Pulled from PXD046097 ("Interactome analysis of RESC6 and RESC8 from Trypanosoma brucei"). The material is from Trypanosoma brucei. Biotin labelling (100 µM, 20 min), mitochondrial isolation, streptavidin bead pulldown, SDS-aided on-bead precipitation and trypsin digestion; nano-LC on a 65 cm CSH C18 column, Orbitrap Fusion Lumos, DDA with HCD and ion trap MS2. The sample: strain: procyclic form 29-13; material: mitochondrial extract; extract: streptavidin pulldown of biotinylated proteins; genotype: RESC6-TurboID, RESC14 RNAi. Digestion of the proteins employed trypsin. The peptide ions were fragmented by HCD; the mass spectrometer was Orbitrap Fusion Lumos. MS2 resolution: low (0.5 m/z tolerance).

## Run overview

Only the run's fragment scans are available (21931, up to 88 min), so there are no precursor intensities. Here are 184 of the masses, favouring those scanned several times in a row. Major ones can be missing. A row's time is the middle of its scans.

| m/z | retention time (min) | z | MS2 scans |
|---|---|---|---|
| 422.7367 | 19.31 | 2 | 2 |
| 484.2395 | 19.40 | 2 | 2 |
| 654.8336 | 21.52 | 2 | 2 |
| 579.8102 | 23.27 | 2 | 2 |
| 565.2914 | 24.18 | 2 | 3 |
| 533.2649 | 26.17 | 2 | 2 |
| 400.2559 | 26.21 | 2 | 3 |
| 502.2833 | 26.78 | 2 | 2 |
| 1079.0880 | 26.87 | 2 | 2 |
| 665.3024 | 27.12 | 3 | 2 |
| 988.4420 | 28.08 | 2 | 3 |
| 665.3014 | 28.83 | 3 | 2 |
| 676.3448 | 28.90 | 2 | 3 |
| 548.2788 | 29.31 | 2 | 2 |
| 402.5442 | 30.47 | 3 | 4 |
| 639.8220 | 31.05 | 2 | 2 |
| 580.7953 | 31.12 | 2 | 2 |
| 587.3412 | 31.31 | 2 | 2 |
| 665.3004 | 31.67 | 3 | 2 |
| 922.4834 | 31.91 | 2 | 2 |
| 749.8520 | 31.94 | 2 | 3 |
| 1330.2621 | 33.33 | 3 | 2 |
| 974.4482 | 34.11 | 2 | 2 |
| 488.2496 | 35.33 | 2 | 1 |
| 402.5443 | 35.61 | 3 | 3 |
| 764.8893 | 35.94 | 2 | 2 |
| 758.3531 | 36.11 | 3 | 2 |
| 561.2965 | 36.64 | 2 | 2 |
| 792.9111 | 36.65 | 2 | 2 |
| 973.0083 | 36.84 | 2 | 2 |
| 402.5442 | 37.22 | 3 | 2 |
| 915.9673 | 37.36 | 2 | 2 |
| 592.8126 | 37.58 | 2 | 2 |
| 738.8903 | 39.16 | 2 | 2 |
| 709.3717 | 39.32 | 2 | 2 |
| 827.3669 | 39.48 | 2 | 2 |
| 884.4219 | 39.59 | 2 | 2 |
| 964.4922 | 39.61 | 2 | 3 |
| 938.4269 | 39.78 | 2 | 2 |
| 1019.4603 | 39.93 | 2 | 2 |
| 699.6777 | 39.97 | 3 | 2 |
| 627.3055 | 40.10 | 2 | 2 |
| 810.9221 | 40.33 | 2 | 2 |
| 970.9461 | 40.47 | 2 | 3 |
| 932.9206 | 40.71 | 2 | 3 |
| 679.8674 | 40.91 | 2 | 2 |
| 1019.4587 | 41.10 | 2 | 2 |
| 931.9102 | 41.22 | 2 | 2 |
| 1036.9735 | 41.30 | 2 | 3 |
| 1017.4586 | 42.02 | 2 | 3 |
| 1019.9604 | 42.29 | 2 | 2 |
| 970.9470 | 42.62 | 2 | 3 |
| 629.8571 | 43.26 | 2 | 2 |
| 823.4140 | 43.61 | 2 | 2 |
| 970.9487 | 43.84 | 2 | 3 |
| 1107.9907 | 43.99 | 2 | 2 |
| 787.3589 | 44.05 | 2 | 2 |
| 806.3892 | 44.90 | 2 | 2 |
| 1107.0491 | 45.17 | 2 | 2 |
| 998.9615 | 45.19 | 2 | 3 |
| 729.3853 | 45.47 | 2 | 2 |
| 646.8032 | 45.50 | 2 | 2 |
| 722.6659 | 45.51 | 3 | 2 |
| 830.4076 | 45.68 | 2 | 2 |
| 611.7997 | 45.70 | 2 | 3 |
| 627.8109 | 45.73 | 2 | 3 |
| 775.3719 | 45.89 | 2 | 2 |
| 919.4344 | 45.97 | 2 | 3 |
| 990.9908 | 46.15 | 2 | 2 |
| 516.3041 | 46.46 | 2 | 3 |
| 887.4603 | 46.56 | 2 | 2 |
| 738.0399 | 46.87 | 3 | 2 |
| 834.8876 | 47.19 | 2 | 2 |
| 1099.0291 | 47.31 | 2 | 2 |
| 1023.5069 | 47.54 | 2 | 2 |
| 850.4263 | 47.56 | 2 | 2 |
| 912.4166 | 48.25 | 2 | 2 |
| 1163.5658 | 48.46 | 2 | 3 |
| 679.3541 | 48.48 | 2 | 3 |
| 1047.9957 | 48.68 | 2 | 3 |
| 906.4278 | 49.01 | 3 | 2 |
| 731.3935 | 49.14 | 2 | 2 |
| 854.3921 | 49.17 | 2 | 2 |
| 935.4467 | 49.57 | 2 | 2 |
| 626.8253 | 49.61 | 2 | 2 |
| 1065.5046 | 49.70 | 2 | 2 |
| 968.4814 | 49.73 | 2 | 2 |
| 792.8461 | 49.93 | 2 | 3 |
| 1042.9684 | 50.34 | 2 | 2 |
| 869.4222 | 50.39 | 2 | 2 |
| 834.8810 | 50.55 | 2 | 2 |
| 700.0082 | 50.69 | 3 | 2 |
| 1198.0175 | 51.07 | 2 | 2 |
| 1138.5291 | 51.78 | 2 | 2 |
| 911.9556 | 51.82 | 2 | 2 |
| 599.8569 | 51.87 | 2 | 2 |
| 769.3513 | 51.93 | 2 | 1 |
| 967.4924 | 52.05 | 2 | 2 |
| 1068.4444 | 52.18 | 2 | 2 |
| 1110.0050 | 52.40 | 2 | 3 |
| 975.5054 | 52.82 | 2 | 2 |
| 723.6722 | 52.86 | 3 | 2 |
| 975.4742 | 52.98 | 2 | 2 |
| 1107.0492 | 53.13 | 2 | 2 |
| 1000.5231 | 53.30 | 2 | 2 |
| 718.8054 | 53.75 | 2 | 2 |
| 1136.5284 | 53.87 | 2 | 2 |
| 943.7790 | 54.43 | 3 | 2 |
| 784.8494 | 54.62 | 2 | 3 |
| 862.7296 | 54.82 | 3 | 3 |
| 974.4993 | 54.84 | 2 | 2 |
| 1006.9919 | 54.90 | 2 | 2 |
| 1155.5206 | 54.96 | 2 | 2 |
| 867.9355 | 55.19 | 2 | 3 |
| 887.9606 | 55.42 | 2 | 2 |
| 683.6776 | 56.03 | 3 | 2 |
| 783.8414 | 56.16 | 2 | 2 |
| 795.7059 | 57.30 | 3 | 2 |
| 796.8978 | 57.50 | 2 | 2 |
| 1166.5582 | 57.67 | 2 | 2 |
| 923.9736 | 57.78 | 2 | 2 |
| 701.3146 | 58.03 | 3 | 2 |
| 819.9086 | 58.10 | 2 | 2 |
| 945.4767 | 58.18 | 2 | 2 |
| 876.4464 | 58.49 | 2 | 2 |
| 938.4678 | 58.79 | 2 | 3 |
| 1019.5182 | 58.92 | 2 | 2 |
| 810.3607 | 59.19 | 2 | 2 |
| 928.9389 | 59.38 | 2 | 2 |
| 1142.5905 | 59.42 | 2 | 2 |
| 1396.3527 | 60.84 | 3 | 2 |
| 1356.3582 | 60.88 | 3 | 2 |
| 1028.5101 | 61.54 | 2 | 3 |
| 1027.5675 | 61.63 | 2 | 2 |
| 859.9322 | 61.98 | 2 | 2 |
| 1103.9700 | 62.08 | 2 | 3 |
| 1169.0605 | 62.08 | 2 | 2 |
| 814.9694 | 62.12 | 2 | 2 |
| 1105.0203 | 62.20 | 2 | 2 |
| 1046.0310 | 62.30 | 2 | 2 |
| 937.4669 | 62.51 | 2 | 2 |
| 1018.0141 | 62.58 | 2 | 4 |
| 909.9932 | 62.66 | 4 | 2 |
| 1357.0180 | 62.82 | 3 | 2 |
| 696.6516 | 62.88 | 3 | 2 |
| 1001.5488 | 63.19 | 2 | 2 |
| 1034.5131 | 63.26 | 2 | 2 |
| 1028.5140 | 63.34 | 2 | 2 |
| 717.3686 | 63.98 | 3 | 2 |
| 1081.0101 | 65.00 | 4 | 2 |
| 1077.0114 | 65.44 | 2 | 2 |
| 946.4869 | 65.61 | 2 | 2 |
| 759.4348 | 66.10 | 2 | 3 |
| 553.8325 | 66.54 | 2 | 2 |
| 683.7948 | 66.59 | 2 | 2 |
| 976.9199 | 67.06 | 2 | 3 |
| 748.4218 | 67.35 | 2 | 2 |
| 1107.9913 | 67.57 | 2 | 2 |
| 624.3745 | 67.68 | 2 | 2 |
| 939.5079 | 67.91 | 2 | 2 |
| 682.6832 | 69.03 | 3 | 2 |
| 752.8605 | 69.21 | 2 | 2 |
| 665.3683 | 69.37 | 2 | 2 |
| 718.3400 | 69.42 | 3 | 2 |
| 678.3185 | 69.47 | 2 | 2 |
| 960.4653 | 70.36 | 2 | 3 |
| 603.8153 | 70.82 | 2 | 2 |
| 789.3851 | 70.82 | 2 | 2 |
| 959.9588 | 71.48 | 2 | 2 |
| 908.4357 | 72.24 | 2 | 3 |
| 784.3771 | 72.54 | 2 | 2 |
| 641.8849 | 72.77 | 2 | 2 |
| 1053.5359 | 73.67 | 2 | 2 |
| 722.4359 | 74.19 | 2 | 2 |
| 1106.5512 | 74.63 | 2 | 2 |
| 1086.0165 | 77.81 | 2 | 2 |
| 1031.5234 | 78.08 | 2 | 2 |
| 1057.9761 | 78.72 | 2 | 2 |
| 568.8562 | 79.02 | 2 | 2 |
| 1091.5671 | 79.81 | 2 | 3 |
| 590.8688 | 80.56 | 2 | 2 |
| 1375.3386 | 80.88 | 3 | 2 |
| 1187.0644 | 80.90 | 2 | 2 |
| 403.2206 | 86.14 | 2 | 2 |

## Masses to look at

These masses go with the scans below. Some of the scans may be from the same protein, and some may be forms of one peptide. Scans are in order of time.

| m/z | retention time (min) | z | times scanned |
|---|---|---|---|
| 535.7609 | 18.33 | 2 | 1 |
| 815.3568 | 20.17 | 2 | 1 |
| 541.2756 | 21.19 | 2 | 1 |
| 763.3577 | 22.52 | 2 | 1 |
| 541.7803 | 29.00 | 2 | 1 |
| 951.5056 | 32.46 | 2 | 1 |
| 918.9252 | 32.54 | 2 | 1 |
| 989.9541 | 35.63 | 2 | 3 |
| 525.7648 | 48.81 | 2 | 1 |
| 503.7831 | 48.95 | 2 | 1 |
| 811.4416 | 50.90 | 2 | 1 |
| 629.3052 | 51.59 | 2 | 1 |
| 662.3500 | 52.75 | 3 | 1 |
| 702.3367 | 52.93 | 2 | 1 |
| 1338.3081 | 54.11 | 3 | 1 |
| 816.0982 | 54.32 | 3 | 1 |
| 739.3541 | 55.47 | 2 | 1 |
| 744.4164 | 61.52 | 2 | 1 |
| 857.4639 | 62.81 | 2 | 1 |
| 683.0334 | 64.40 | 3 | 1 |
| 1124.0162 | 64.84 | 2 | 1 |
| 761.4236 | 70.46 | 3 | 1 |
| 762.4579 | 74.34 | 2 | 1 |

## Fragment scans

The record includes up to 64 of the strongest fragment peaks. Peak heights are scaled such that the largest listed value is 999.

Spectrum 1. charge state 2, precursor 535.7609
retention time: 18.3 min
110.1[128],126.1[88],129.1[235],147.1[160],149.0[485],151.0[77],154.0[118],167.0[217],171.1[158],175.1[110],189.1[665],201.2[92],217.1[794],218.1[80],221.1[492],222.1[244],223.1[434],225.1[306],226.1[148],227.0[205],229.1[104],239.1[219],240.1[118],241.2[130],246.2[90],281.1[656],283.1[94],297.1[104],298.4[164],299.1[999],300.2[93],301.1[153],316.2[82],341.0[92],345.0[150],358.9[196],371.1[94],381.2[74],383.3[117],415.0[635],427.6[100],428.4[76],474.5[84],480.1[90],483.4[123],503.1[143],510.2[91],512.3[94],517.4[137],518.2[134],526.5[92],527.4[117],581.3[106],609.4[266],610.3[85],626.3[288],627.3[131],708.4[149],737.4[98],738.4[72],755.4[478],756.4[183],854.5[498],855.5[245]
Interpreted peaks:
110.1,immonium H
129.1,y1-H2O
147.1,y1
189.1,a2
217.1,b2
246.2,y2
316.2,b3
383.3,y3
512.3,y4
626.3,y5
627.3,y5 13C
737.4,y6-H2O
755.4,y6
756.4,y6 13C
854.5,y7
855.5,y7 13C
Putative peptide: SEVENEHVK
Confidence: secure, 99%
Source protein: Fatty acyl CoA synthetase 4 (Tb09.160.2840, Q38FB7)

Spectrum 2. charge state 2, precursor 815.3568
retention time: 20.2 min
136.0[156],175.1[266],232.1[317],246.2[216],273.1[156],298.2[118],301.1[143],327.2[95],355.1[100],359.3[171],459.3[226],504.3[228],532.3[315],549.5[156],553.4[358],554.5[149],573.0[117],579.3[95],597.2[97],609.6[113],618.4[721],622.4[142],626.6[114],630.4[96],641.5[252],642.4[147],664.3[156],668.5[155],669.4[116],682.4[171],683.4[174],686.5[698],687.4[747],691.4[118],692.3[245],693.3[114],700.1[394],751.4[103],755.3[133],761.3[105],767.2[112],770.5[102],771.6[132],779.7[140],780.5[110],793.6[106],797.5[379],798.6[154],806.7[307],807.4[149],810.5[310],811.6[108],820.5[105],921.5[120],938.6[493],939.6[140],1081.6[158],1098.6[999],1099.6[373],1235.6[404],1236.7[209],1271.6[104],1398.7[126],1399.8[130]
Interpreted peaks:
136.0,immonium Y
175.1,y1
232.1,b2
246.2,y2
359.3,y3
504.3,a4
532.3,b4
553.4,y5
554.5,y5 13C
618.4,y10 2+
664.3,a5
682.4,y6
692.3,b5
693.3,b5 13C
700.1,y11 2+
806.7,precursor-H2O 2+
810.5,y7
811.6,y7 13C
820.5,b6
921.5,y8-NH3
938.6,y8
939.6,y8 13C
1081.6,y9-NH3
1098.6,y9
1099.6,y9 13C
1235.6,y10
1236.7,y10 13C
1271.6,b10
1398.7,y11
1399.8,y11 13C
Putative peptide: AC(cam)YHC(cam)QQEGHIAR
Confidence: secure, 99%
Source protein: Universal minicircle sequence binding protein (UMSBP), putative (Tb10.70.0800, Q38AZ9)

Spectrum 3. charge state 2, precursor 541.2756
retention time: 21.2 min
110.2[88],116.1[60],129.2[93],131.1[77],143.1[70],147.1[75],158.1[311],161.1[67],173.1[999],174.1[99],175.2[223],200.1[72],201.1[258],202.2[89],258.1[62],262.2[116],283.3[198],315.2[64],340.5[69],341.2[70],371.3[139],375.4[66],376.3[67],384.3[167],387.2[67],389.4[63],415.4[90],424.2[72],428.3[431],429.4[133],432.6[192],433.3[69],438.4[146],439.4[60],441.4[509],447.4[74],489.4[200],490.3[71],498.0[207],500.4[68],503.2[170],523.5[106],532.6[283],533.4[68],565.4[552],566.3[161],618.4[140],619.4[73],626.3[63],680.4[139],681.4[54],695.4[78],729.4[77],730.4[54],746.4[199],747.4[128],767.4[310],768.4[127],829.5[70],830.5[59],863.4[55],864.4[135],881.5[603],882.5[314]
Interpreted peaks:
110.2,immonium H
158.1,y1-NH3
173.1,a2
175.2,y1
201.1,b2
283.3,y5 2+
315.2,b3
371.3,y3
384.3,b4-H2O
428.3,y4
429.4,y4 13C
441.4,y8 2+
498.0,y9 2+
500.4,b5-NH3
532.6,precursor-H2O 2+
565.4,y5
566.3,y5 13C
626.3,a6
680.4,y6
681.4,y6 13C
767.4,y7
768.4,y7 13C
863.4,y8-H2O
864.4,y8-NH3
881.5,y8
882.5,y8 13C
Putative peptide: SLNSDHGPVR
Confidence: secure, 99%
Source protein: ATP-dependent RNA helicase (Tb04.1H19.1490, D6XFK8)

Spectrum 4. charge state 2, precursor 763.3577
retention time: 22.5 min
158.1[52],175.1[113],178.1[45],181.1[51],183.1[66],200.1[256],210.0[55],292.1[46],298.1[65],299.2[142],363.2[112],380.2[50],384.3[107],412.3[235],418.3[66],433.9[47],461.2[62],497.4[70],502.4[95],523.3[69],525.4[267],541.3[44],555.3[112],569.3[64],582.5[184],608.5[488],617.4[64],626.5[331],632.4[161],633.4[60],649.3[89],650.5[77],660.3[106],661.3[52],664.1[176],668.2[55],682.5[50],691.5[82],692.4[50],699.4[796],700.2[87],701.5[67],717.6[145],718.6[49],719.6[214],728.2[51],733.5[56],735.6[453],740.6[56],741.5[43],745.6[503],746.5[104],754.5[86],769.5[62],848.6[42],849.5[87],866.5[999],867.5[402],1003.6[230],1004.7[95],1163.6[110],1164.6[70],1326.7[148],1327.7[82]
Interpreted peaks:
158.1,y1-NH3
175.1,y1
183.1,b2-NH3
200.1,b2
363.2,b3
418.3,y3
433.9,y7 2+
502.4,y8 2+
523.3,b4
555.3,y4
582.5,y9 2+
632.4,a5
660.3,b5
661.3,b5 13C
664.1,y10 2+
754.5,precursor-H2O 2+
769.5,y6
848.6,y7-H2O
849.5,y7-NH3
866.5,y7
867.5,y7 13C
1003.6,y8
1004.7,y8 13C
1163.6,y9
1164.6,y9 13C
1326.7,y10
1327.7,y10 13C
Putative peptide: AQYC(cam)HPTLHNER
Confidence: secure, 99%
Source protein: Uncharacterized protein (Tb11.01.3490, Q383B8)

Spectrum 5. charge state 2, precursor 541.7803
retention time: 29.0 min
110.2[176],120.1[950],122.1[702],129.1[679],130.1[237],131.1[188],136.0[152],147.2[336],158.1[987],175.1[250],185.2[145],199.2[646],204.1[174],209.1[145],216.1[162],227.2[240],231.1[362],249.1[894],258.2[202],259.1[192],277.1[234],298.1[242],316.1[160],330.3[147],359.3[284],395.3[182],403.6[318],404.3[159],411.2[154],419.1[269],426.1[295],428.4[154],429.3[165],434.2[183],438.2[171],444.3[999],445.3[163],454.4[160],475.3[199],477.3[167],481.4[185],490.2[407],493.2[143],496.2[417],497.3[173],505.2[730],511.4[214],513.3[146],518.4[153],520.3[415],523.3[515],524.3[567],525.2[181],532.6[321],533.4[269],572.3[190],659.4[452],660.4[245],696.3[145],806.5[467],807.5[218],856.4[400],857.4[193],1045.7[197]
Interpreted peaks:
120.1,immonium F
129.1,y1-H2O
147.2,y1
249.1,a2
258.2,y2-H2O
277.1,b2
330.3,y6 2+ or y3-NH3
444.3,y4
445.3,y4 13C
477.3,y8 2+
493.2,b4-H2O
511.4,b4
532.6,precursor-H2O 2+
572.3,y5
659.4,y6
660.4,y6 13C
806.5,y7
Putative peptide: EFFSKPAEK
Confidence: secure, 99%
Source protein: ATP-dependent RNA helicase (Tb04.1H19.1490, D6XFK8)

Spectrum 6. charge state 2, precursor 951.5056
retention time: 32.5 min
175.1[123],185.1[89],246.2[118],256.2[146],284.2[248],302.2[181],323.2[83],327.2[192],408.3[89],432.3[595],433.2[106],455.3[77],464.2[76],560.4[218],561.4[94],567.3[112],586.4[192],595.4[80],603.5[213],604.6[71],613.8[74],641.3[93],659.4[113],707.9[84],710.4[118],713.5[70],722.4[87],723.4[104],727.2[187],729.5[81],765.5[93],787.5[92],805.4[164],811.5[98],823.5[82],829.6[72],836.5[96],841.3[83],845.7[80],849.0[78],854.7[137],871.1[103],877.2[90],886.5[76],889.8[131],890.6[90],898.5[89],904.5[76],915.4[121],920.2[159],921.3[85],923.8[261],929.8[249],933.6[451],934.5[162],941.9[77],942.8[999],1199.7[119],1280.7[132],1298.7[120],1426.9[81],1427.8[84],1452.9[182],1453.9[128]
Interpreted peaks: no ion series assigned
Putative peptide: no reliable match

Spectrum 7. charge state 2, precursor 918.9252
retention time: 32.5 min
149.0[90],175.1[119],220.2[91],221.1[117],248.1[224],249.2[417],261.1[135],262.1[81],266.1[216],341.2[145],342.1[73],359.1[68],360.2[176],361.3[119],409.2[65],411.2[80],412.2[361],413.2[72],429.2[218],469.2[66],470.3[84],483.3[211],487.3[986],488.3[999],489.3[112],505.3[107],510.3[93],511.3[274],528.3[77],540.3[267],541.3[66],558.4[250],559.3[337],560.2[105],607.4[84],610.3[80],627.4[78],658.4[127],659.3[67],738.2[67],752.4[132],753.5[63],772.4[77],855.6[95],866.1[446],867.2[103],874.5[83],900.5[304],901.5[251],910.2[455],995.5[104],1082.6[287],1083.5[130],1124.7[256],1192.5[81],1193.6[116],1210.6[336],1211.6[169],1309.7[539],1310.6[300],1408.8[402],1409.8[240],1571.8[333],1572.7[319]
Interpreted peaks:
175.1,y1
248.1,b2-H2O
249.2,b2-NH3
266.1,b2
409.2,y3
411.2,b3-H2O
412.2,b3-NH3
413.2,b3-NH3 13C
429.2,b3
510.3,b4-H2O
511.3,b4-NH3
528.3,b4
540.3,y4
541.3,y4 13C
610.3,b5-NH3
627.4,b5
752.4,y6
753.5,y6 13C
910.2,precursor-H2O 2+
995.5,y8
1082.6,y9
1083.5,y9 13C
1192.5,y10-H2O
1193.6,y10-NH3
1210.6,y10
1211.6,y10 13C
1309.7,y11
1310.6,y11 13C
1408.8,y12
1409.8,y12 13C
1571.8,y13
1572.7,y13 13C
Putative peptide: QHYVVQSENPDMAYR
Confidence: secure, 99%
Source protein: ATP-dependent RNA helicase (Tb04.1H19.1490, D6XFK8)

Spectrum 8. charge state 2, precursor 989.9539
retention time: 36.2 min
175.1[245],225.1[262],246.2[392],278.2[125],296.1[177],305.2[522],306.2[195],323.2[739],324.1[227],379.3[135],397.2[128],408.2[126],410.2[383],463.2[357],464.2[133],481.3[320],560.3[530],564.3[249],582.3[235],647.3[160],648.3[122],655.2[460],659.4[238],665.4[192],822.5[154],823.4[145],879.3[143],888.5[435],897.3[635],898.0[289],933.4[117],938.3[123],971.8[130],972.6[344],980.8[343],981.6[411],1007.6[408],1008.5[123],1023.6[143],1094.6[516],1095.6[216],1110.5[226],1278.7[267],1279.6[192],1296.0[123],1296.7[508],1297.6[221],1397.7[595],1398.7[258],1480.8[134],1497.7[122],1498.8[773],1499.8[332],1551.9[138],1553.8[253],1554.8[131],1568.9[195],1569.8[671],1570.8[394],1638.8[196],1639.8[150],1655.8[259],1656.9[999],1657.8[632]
Interpreted peaks: no ion series assigned
Putative peptide: not identified

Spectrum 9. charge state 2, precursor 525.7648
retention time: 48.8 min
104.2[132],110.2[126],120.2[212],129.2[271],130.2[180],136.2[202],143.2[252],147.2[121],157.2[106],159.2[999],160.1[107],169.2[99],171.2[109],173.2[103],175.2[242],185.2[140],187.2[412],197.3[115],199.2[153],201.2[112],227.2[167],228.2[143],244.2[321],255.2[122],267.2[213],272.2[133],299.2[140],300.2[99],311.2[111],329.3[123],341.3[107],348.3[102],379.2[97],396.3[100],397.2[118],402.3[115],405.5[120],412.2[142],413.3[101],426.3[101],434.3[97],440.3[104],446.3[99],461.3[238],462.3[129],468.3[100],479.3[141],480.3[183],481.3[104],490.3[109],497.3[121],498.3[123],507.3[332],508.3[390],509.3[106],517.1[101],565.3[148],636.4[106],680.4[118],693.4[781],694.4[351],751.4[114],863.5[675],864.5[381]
Interpreted peaks:
120.2,immonium F
157.2,y1-H2O
159.2,a2
169.2,b2-H2O
175.2,y1
187.2,b2
272.2,a3
517.1,precursor-H2O 2+
680.4,y6
751.4,y7
864.5,y8
Putative peptide: DALAAFESAR
Confidence: favoured, 70%
Source protein: Uncharacterized protein (Tb03.27C5.550, Q57ZK7), if the peptide is right

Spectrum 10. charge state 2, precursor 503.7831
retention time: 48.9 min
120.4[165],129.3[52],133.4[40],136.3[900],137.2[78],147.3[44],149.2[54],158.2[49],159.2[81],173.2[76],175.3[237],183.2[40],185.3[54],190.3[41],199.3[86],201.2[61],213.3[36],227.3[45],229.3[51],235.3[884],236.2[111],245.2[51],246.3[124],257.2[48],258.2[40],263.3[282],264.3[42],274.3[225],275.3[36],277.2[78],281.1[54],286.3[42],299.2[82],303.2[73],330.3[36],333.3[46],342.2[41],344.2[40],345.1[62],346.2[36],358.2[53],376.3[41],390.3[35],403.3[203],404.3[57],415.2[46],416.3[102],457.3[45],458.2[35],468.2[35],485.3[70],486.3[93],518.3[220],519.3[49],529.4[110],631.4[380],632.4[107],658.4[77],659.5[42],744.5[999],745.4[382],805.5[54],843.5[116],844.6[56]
Interpreted peaks:
158.2,y1-NH3
175.3,y1
235.3,a2
245.2,b2-H2O
257.2,y2-NH3
263.3,b2
274.3,y2
358.2,b3-H2O
376.3,b3
403.3,y3
404.3,y3 13C
518.3,y4
519.3,y4 13C
631.4,y5
632.4,y5 13C
744.5,y6
745.4,y6 13C
843.5,y7
844.6,y7 13C
Putative peptide: YVLLDEVR
Confidence: secure, 99%
Source protein: Uncharacterized protein (Tb11.01.3490, Q383B8)

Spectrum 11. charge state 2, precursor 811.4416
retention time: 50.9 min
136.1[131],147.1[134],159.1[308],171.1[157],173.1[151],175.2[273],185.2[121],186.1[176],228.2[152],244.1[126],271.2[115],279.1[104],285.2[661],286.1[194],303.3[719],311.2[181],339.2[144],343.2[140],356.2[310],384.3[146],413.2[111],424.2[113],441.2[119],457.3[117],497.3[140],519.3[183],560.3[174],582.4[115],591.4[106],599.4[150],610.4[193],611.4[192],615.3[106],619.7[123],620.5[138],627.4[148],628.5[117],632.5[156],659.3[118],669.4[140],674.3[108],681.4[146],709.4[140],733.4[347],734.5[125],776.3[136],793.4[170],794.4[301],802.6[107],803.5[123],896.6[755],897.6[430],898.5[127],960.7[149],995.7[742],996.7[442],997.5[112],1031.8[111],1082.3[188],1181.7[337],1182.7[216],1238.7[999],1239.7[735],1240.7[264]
Interpreted peaks:
136.1,immonium Y
159.1,immonium W
171.1,b2
175.2,y1
285.2,b3
303.3,y2
356.2,a4
384.3,b4
413.2,a5
424.2,b5-NH3
441.2,b5
519.3,y4
591.4,y9 2+
599.4,a6
610.4,b6-NH3
627.4,b6
632.5,y5
669.4,y11 2+
709.4,b7-NH3
733.4,y6
734.5,y6 13C
802.6,precursor-H2O 2+
896.6,y7
897.6,y7 13C
995.7,y8
996.7,y8 13C
1181.7,y9
1182.7,y9 13C
1238.7,y10
1239.7,y10 13C
Putative peptide: LGNVGWVYTITDKR
Confidence: secure, 99%
Source protein: ATP-dependent RNA helicase (Tb04.1H19.1490, D6XFK8)

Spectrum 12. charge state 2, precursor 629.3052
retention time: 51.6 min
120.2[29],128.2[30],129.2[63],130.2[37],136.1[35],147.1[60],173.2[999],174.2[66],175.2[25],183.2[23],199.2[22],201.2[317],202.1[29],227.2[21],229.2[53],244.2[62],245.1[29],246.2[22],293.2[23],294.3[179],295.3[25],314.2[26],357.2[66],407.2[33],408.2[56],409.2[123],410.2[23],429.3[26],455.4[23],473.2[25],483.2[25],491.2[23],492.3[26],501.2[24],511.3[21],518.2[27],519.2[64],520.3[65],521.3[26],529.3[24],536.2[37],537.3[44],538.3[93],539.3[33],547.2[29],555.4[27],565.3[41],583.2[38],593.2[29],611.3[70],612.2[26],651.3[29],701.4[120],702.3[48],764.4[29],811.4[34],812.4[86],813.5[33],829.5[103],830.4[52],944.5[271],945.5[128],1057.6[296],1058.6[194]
Interpreted peaks:
120.2,immonium F
129.2,y1-H2O
136.1,immonium Y
147.1,y1
173.2,a2
183.2,b2-H2O
201.2,b2
294.3,y2
314.2,b3
409.2,y3
410.2,y3 13C
429.3,b4
538.3,y4
701.4,y5
811.4,y6-H2O
812.4,y6-NH3
813.5,y6-NH3 13C
829.5,y6
830.4,y6 13C
944.5,y7
945.5,y7 13C
1057.6,y8
1058.6,y8 13C
Putative peptide: SILDQYEDFK
Confidence: secure, 99%
Source protein: ATP-dependent RNA helicase (Tb04.1H19.1490, D6XFK8)

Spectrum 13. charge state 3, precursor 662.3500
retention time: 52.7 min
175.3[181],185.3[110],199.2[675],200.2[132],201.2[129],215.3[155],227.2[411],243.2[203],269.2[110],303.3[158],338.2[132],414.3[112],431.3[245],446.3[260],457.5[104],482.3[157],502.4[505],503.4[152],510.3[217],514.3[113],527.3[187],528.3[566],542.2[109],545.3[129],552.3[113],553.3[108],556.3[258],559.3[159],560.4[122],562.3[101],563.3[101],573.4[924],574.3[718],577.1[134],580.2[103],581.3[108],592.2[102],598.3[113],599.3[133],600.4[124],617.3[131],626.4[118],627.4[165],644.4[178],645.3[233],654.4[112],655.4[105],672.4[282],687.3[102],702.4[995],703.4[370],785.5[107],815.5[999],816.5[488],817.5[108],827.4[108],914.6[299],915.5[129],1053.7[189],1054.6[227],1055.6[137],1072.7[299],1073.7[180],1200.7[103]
Interpreted peaks:
175.3,y1
199.2,a2
227.2,b2
303.3,y2
414.3,y3-NH3
431.3,y3
502.4,y4
503.4,y4 13C
527.3,b10-H2O 2+
573.4,y5
577.1,b11-H2O 2+
654.4,b6-H2O
672.4,b6
702.4,y6
703.4,y6 13C
785.5,b7
815.5,y7
816.5,y7 13C
914.6,y8
915.5,y8 13C
1054.6,y10-H2O or b10-NH3
1072.7,y10
1073.7,y10 13C
1200.7,y11
Putative peptide: IITDNDLQGTVLEAAQQR
Confidence: secure, 99%
Source protein: ATP-dependent RNA helicase (Tb04.1H19.1490, D6XFK8)

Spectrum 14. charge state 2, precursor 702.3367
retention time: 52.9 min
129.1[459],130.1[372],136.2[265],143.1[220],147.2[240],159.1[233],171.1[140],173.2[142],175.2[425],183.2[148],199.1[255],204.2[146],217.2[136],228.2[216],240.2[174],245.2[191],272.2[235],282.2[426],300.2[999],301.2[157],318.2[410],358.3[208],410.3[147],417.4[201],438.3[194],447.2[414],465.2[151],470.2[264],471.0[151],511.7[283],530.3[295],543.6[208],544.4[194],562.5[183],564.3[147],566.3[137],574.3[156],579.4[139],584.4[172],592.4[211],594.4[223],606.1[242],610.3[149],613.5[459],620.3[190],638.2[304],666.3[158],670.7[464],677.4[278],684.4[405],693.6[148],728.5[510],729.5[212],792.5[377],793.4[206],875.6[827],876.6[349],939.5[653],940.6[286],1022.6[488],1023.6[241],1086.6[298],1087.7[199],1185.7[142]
Interpreted peaks:
175.2,y1
199.1,b2-H2O
217.2,b2
300.2,b3-H2O
318.2,b3
417.4,y3
447.2,b4-H2O
465.2,b4
470.2,y7 2+
530.3,y4
584.4,a5
594.4,y9 2+ or b5-H2O
638.2,y10 2+
677.4,y5
693.6,precursor-H2O 2+
792.5,y6
793.4,y6 13C
939.5,y7
940.6,y7 13C
1086.6,y8
1087.7,y8 13C
Putative peptide: (ac)-SSTFFDM(ox)LNKR
Confidence: secure, 99%
Source protein: Orotidine 5'-phosphate decarboxylase (Tb05.6E7.750, Q57U85)

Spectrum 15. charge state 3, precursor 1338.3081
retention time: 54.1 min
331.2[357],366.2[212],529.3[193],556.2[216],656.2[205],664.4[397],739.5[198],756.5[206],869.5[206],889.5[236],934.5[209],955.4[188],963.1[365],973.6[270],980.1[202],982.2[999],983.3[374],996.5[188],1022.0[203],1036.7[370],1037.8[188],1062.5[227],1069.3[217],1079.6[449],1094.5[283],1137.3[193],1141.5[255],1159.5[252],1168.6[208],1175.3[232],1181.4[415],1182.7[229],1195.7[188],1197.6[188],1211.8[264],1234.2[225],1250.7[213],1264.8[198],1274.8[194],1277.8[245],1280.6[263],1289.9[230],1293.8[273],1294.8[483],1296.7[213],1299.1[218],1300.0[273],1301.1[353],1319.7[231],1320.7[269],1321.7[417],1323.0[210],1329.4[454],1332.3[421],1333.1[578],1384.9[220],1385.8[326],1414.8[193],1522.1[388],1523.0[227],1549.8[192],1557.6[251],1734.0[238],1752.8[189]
Interpreted peaks: no ion series assigned
Putative peptide: not identified

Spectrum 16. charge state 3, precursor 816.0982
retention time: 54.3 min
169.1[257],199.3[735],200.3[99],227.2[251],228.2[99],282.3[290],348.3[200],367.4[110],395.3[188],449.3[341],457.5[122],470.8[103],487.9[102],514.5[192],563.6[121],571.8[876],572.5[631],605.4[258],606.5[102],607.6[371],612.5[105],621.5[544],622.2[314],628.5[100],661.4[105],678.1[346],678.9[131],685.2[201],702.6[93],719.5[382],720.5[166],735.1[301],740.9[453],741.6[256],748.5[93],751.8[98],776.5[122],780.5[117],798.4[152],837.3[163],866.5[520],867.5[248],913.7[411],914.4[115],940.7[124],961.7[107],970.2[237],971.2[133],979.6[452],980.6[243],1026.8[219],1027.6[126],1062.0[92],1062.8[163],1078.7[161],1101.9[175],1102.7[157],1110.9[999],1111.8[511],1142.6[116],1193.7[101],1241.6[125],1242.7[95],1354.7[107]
Interpreted peaks:
199.3,a2
227.2,b2
348.3,y4
367.4,a4
395.3,b4
449.3,y5
605.4,y7
606.5,y7 13C
621.5,b6
685.2,b12 2+
719.5,y8
720.5,y8 13C
740.9,y21 3+
748.5,b21 3+
780.5,y15 2+
866.5,y9
867.5,y9 13C
913.7,y17 2+
970.2,y18 2+
979.6,y10
980.6,y10 13C
1026.8,y19 2+
1062.0,y20 2+
1078.7,y11
1110.9,y21 2+
1193.7,y12
Putative peptide: LLPALLHEDHNDVLFNGVTGSGK
Confidence: secure, 99%
Source protein: ATP-dependent RNA helicase (Tb04.1H19.1490, D6XFK8)

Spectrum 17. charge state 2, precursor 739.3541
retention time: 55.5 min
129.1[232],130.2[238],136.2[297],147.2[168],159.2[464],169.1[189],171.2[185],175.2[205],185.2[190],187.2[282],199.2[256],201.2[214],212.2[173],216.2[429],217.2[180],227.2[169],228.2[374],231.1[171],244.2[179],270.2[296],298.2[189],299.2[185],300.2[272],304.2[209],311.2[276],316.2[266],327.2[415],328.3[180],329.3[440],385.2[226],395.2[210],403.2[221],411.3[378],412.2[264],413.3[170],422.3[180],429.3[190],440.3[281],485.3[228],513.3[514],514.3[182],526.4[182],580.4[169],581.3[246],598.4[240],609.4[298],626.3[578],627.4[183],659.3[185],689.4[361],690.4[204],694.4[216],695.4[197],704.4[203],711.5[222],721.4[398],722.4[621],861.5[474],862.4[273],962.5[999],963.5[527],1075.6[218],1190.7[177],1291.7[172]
Interpreted peaks:
136.2,immonium Y
159.2,a2
169.1,b2-H2O
175.2,y1
187.2,b2
270.2,b3-H2O
385.2,b4-H2O
403.2,b4
526.4,y4
689.4,y5
690.4,y5 13C
861.5,y7
862.4,y7 13C
962.5,y8
963.5,y8 13C
1075.6,y9
1190.7,y10
1291.7,y11
Putative peptide: VSTDITGDYFFGR
Confidence: secure, 99%
Source protein: Uncharacterized protein (Tb11.55.0010, Q386Y4)

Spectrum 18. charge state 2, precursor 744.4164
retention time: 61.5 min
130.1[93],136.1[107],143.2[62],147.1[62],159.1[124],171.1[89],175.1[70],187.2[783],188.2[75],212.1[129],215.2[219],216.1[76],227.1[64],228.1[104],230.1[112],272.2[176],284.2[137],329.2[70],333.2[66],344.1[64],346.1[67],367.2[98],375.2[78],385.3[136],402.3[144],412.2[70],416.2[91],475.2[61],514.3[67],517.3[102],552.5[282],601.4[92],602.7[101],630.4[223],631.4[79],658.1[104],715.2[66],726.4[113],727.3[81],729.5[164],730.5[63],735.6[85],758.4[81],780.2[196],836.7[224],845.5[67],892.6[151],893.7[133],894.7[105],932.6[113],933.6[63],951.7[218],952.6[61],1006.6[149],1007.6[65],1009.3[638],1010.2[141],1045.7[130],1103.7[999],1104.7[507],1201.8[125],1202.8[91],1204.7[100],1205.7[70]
Interpreted peaks:
136.1,immonium Y
143.2,a2
171.1,b2
175.1,y1
215.2,y2-NH3
284.2,b3
367.2,b4-H2O
385.3,b4
402.3,y4
517.3,y5
552.5,y10 2+
630.4,y6
631.4,y6 13C
729.5,y7
730.5,y7 13C
735.6,precursor-H2O 2+
892.6,y8
1006.6,y9
1007.6,y9 13C
1103.7,y10
1104.7,y10 13C
1204.7,y11
1205.7,y11 13C
Putative peptide: LGLTPNYVLDAVGR
Confidence: secure, 99%
Source protein: Uncharacterized protein (Tb05.29K2.720, Q57VW0)

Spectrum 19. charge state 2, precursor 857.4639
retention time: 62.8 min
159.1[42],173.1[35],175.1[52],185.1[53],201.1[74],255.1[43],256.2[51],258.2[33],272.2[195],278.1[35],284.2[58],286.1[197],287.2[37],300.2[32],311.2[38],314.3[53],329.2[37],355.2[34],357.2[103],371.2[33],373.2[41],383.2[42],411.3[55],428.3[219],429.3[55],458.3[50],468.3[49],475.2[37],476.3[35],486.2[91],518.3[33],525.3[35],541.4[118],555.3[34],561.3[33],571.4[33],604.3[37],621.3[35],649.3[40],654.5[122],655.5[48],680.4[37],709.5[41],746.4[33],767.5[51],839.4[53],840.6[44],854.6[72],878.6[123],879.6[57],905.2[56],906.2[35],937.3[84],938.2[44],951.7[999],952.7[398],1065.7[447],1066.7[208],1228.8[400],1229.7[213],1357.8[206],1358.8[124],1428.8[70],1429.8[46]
Interpreted peaks:
173.1,b2
175.1,y1
255.1,y2-NH3
258.2,a3
272.2,y2
286.1,b3
329.2,a4
357.2,b4
371.2,y3
411.3,y4-NH3
428.3,y4
429.3,y4 13C
458.3,a5
468.3,b5-H2O
486.2,b5
541.4,y5
621.3,a6
649.3,b6
654.5,y6
655.5,y6 13C
746.4,b7-NH3
767.5,y7
854.6,y8
951.7,y9
952.7,y9 13C
1065.7,y10
1066.7,y10 13C
1228.8,y11
1229.7,y11 13C
1357.8,y12
1358.8,y12 13C
1428.8,y13
1429.8,y13 13C
Putative peptide: GDLAEYNPSLLIGVPR
Confidence: secure, 99%
Source protein: Fatty acyl CoA synthetase 4 (Tb09.160.2840, Q38FB7)

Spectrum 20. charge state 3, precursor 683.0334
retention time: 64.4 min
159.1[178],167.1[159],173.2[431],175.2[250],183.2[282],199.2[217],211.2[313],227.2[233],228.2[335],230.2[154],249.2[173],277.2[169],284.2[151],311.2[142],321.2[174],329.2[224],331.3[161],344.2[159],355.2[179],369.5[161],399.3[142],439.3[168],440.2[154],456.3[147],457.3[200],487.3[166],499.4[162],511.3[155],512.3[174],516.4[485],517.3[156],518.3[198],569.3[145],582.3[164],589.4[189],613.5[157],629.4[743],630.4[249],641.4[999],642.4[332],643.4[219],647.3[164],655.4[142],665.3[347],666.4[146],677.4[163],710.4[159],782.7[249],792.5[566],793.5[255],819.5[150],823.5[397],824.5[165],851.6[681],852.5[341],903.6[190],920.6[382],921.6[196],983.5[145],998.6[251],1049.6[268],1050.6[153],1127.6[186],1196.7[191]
Interpreted peaks: no ion series assigned
Putative peptide: no peptide assigned

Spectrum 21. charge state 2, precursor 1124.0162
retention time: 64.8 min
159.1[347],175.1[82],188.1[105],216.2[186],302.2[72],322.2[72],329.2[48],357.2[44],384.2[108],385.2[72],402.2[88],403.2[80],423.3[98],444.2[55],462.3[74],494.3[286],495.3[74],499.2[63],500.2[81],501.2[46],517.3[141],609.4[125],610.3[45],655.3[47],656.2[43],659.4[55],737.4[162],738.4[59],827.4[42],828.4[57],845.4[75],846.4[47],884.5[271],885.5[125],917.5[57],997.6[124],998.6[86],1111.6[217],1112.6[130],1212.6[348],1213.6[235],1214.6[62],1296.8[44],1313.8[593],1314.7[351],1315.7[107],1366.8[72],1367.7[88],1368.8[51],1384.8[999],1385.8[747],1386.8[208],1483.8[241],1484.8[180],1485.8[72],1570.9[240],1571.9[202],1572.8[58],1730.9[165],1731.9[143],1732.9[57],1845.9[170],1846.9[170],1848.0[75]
Interpreted peaks:
159.1,immonium W
175.1,y1
188.1,a2
216.2,b2
322.2,y2
384.2,b3-H2O
402.2,b3
423.3,y3
494.3,y4
495.3,y4 13C
499.2,b4-H2O
500.2,b4-NH3
517.3,b4
609.4,y5
610.3,y5 13C
659.4,b5-H2O
737.4,y6
738.4,y6 13C
845.4,b7-H2O
884.5,y7
885.5,y7 13C
917.5,b8-NH3
997.6,y8
998.6,y8 13C
1111.6,y9
1112.6,y9 13C
1212.6,y10
1213.6,y10 13C
1296.8,y11-NH3
1313.8,y11
1314.7,y11 13C
1366.8,y12-H2O
1367.7,y12-NH3
1368.8,y12-NH3 13C
1384.8,y12
1385.8,y12 13C
1483.8,y13
1484.8,y13 13C
1570.9,y14
1571.9,y14 13C
1730.9,y15
1731.9,y15 13C
1845.9,y16
1846.9,y16 13C
Putative peptide: NTWDC(cam)SVATTNLFQDATFR
Confidence: secure, 99%
Source protein: Uncharacterized protein (Tb11.01.3490, Q383B8)

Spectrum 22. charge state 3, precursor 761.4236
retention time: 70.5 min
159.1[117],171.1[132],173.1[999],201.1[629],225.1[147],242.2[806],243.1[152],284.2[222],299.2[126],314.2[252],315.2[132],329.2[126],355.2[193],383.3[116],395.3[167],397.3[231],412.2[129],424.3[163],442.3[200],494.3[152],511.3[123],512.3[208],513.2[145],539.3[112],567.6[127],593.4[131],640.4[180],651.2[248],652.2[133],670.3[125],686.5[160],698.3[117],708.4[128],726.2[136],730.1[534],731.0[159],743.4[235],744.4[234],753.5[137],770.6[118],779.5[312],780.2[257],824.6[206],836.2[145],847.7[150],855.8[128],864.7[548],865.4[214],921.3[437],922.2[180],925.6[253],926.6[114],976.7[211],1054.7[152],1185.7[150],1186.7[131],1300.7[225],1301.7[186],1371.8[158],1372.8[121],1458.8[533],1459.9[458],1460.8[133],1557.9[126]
Interpreted peaks:
173.1,a2
201.1,b2
242.2,y2-H2O
314.2,b3
397.3,y3
424.3,b4-H2O
442.3,b4
494.3,y4-H2O
512.3,y4
593.4,y10 2+
640.4,y5
651.2,y11 2+ or y18-H2O 3+
686.5,y12 2+
730.1,y13 2+ or b14 2+
753.5,y6
770.6,y14-H2O 2+
779.5,y14 2+
824.6,y7 or b8
836.2,y15 2+
864.7,y16 2+
921.3,y17 2+
925.6,y8
926.6,y8 13C
1054.7,y9
1185.7,y10
1186.7,y10 13C
1300.7,y11
1301.7,y11 13C
1371.8,y12
1372.8,y12 13C
1458.8,b14 or y13
1557.9,y14
Putative peptide: SILQLGLVSADMETALKDHLK
Confidence: secure, 99%
Source protein: ATP-dependent RNA helicase (Tb04.1H19.1490, D6XFK8)

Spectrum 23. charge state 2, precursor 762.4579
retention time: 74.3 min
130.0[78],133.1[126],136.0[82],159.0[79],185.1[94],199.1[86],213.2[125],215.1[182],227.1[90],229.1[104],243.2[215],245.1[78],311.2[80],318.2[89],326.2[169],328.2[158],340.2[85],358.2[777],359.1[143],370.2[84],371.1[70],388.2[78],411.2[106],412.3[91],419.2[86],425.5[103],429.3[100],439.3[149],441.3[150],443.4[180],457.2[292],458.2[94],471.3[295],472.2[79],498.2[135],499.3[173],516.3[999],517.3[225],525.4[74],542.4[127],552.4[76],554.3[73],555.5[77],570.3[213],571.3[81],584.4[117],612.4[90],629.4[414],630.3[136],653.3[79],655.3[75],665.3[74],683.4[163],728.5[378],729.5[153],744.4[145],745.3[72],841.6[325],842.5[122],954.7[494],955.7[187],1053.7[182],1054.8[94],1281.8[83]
Interpreted peaks:
130.0,y1-NH3
215.1,a2
243.2,b2
318.2,y3
340.2,b3-H2O
358.2,b3
359.1,b3 13C
419.2,y4
471.3,b4
472.2,b4 13C
498.2,y5-H2O
499.3,y5-NH3
516.3,y5
517.3,y5 13C
542.4,a5
552.4,b5-H2O
570.3,b5
571.3,b5 13C
612.4,y6-NH3
629.4,y6
630.3,y6 13C
655.3,a6
665.3,b6-H2O
683.4,b6
728.5,y7
729.5,y7 13C
841.6,y8
842.5,y8 13C
954.7,y9
955.7,y9 13C
1053.7,y10
1054.8,y10 13C
1281.8,y12
Putative peptide: IEDLVLLVLPTGNK
Confidence: secure, 99%
Source protein: RNA-editing substrate-binding complex 6 protein domain-containing protein (Tb11.02.5390, Q384R6)

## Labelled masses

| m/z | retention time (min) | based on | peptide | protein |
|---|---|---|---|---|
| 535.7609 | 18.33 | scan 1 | SEVENEHVK | Fatty acyl CoA synthetase 4 (Q38FB7) |
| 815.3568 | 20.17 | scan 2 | AC(cam)YHC(cam)QQEGHIAR | Universal minicircle sequence binding protein (UMSBP), putative (Q38AZ9) |
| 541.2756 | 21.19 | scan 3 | SLNSDHGPVR | ATP-dependent RNA helicase (D6XFK8) |
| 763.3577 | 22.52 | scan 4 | AQYC(cam)HPTLHNER | Uncharacterized protein (Q383B8) |
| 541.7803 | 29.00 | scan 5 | EFFSKPAEK | ATP-dependent RNA helicase (D6XFK8) |
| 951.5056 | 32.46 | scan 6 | unassigned | - |
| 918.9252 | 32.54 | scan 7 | QHYVVQSENPDMAYR | ATP-dependent RNA helicase (D6XFK8) |
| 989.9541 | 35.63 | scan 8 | unassigned | - |
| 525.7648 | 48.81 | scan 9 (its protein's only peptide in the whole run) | DALAAFESAR (uncertain) | Tb03.27C5.550, if the peptide is right (rests on one peptide) |
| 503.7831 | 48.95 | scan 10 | YVLLDEVR | Uncharacterized protein (Q383B8) |
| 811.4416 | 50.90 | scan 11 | LGNVGWVYTITDKR | ATP-dependent RNA helicase (D6XFK8) |
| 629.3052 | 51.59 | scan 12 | SILDQYEDFK | ATP-dependent RNA helicase (D6XFK8) |
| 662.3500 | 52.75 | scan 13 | IITDNDLQGTVLEAAQQR | ATP-dependent RNA helicase (D6XFK8) |
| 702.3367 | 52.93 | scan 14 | (ac)-SSTFFDM(ox)LNKR | Tb05.6E7.750 |
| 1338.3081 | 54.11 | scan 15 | unassigned | - |
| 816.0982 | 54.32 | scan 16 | LLPALLHEDHNDVLFNGVTGSGK | ATP-dependent RNA helicase (D6XFK8) |
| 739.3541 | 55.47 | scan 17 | VSTDITGDYFFGR | Uncharacterized protein (Q386Y4) |
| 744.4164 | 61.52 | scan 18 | LGLTPNYVLDAVGR | Tb05.29K2.720 |
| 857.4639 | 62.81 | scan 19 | GDLAEYNPSLLIGVPR | Fatty acyl CoA synthetase 4 (Q38FB7) |
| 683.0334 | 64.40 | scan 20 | unassigned | - |
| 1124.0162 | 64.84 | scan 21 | NTWDC(cam)SVATTNLFQDATFR | Uncharacterized protein (Q383B8) |
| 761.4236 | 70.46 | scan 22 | SILQLGLVSADMETALKDHLK | ATP-dependent RNA helicase (D6XFK8) |
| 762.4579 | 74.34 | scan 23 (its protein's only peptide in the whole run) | IEDLVLLVLPTGNK | RNA-editing substrate-binding complex 6 protein domain-containing protein (Q384R6) (rests on one peptide) |

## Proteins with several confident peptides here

- Scans 1 and 19: 2 peptides of Fatty acyl CoA synthetase 4 (Tb09.160.2840, Q38FB7). These scans cover residues 16-24 and 356-371 of its 702 residues.
- Scans 3, 5, 7, 11, 12, 13, 16 and 22: 8 peptides of ATP-dependent RNA helicase (Tb04.1H19.1490, D6XFK8). These scans cover residues 16-25, 143-160, 230-252, 330-339, 416-436, 573-586, 639-653 and 656-664 of its 739 residues.
- Scans 4, 10 and 21: 3 peptides of Uncharacterized protein (Tb11.01.3490, Q383B8). These scans cover residues 72-83, 105-123 and 145-152 of its 238 residues.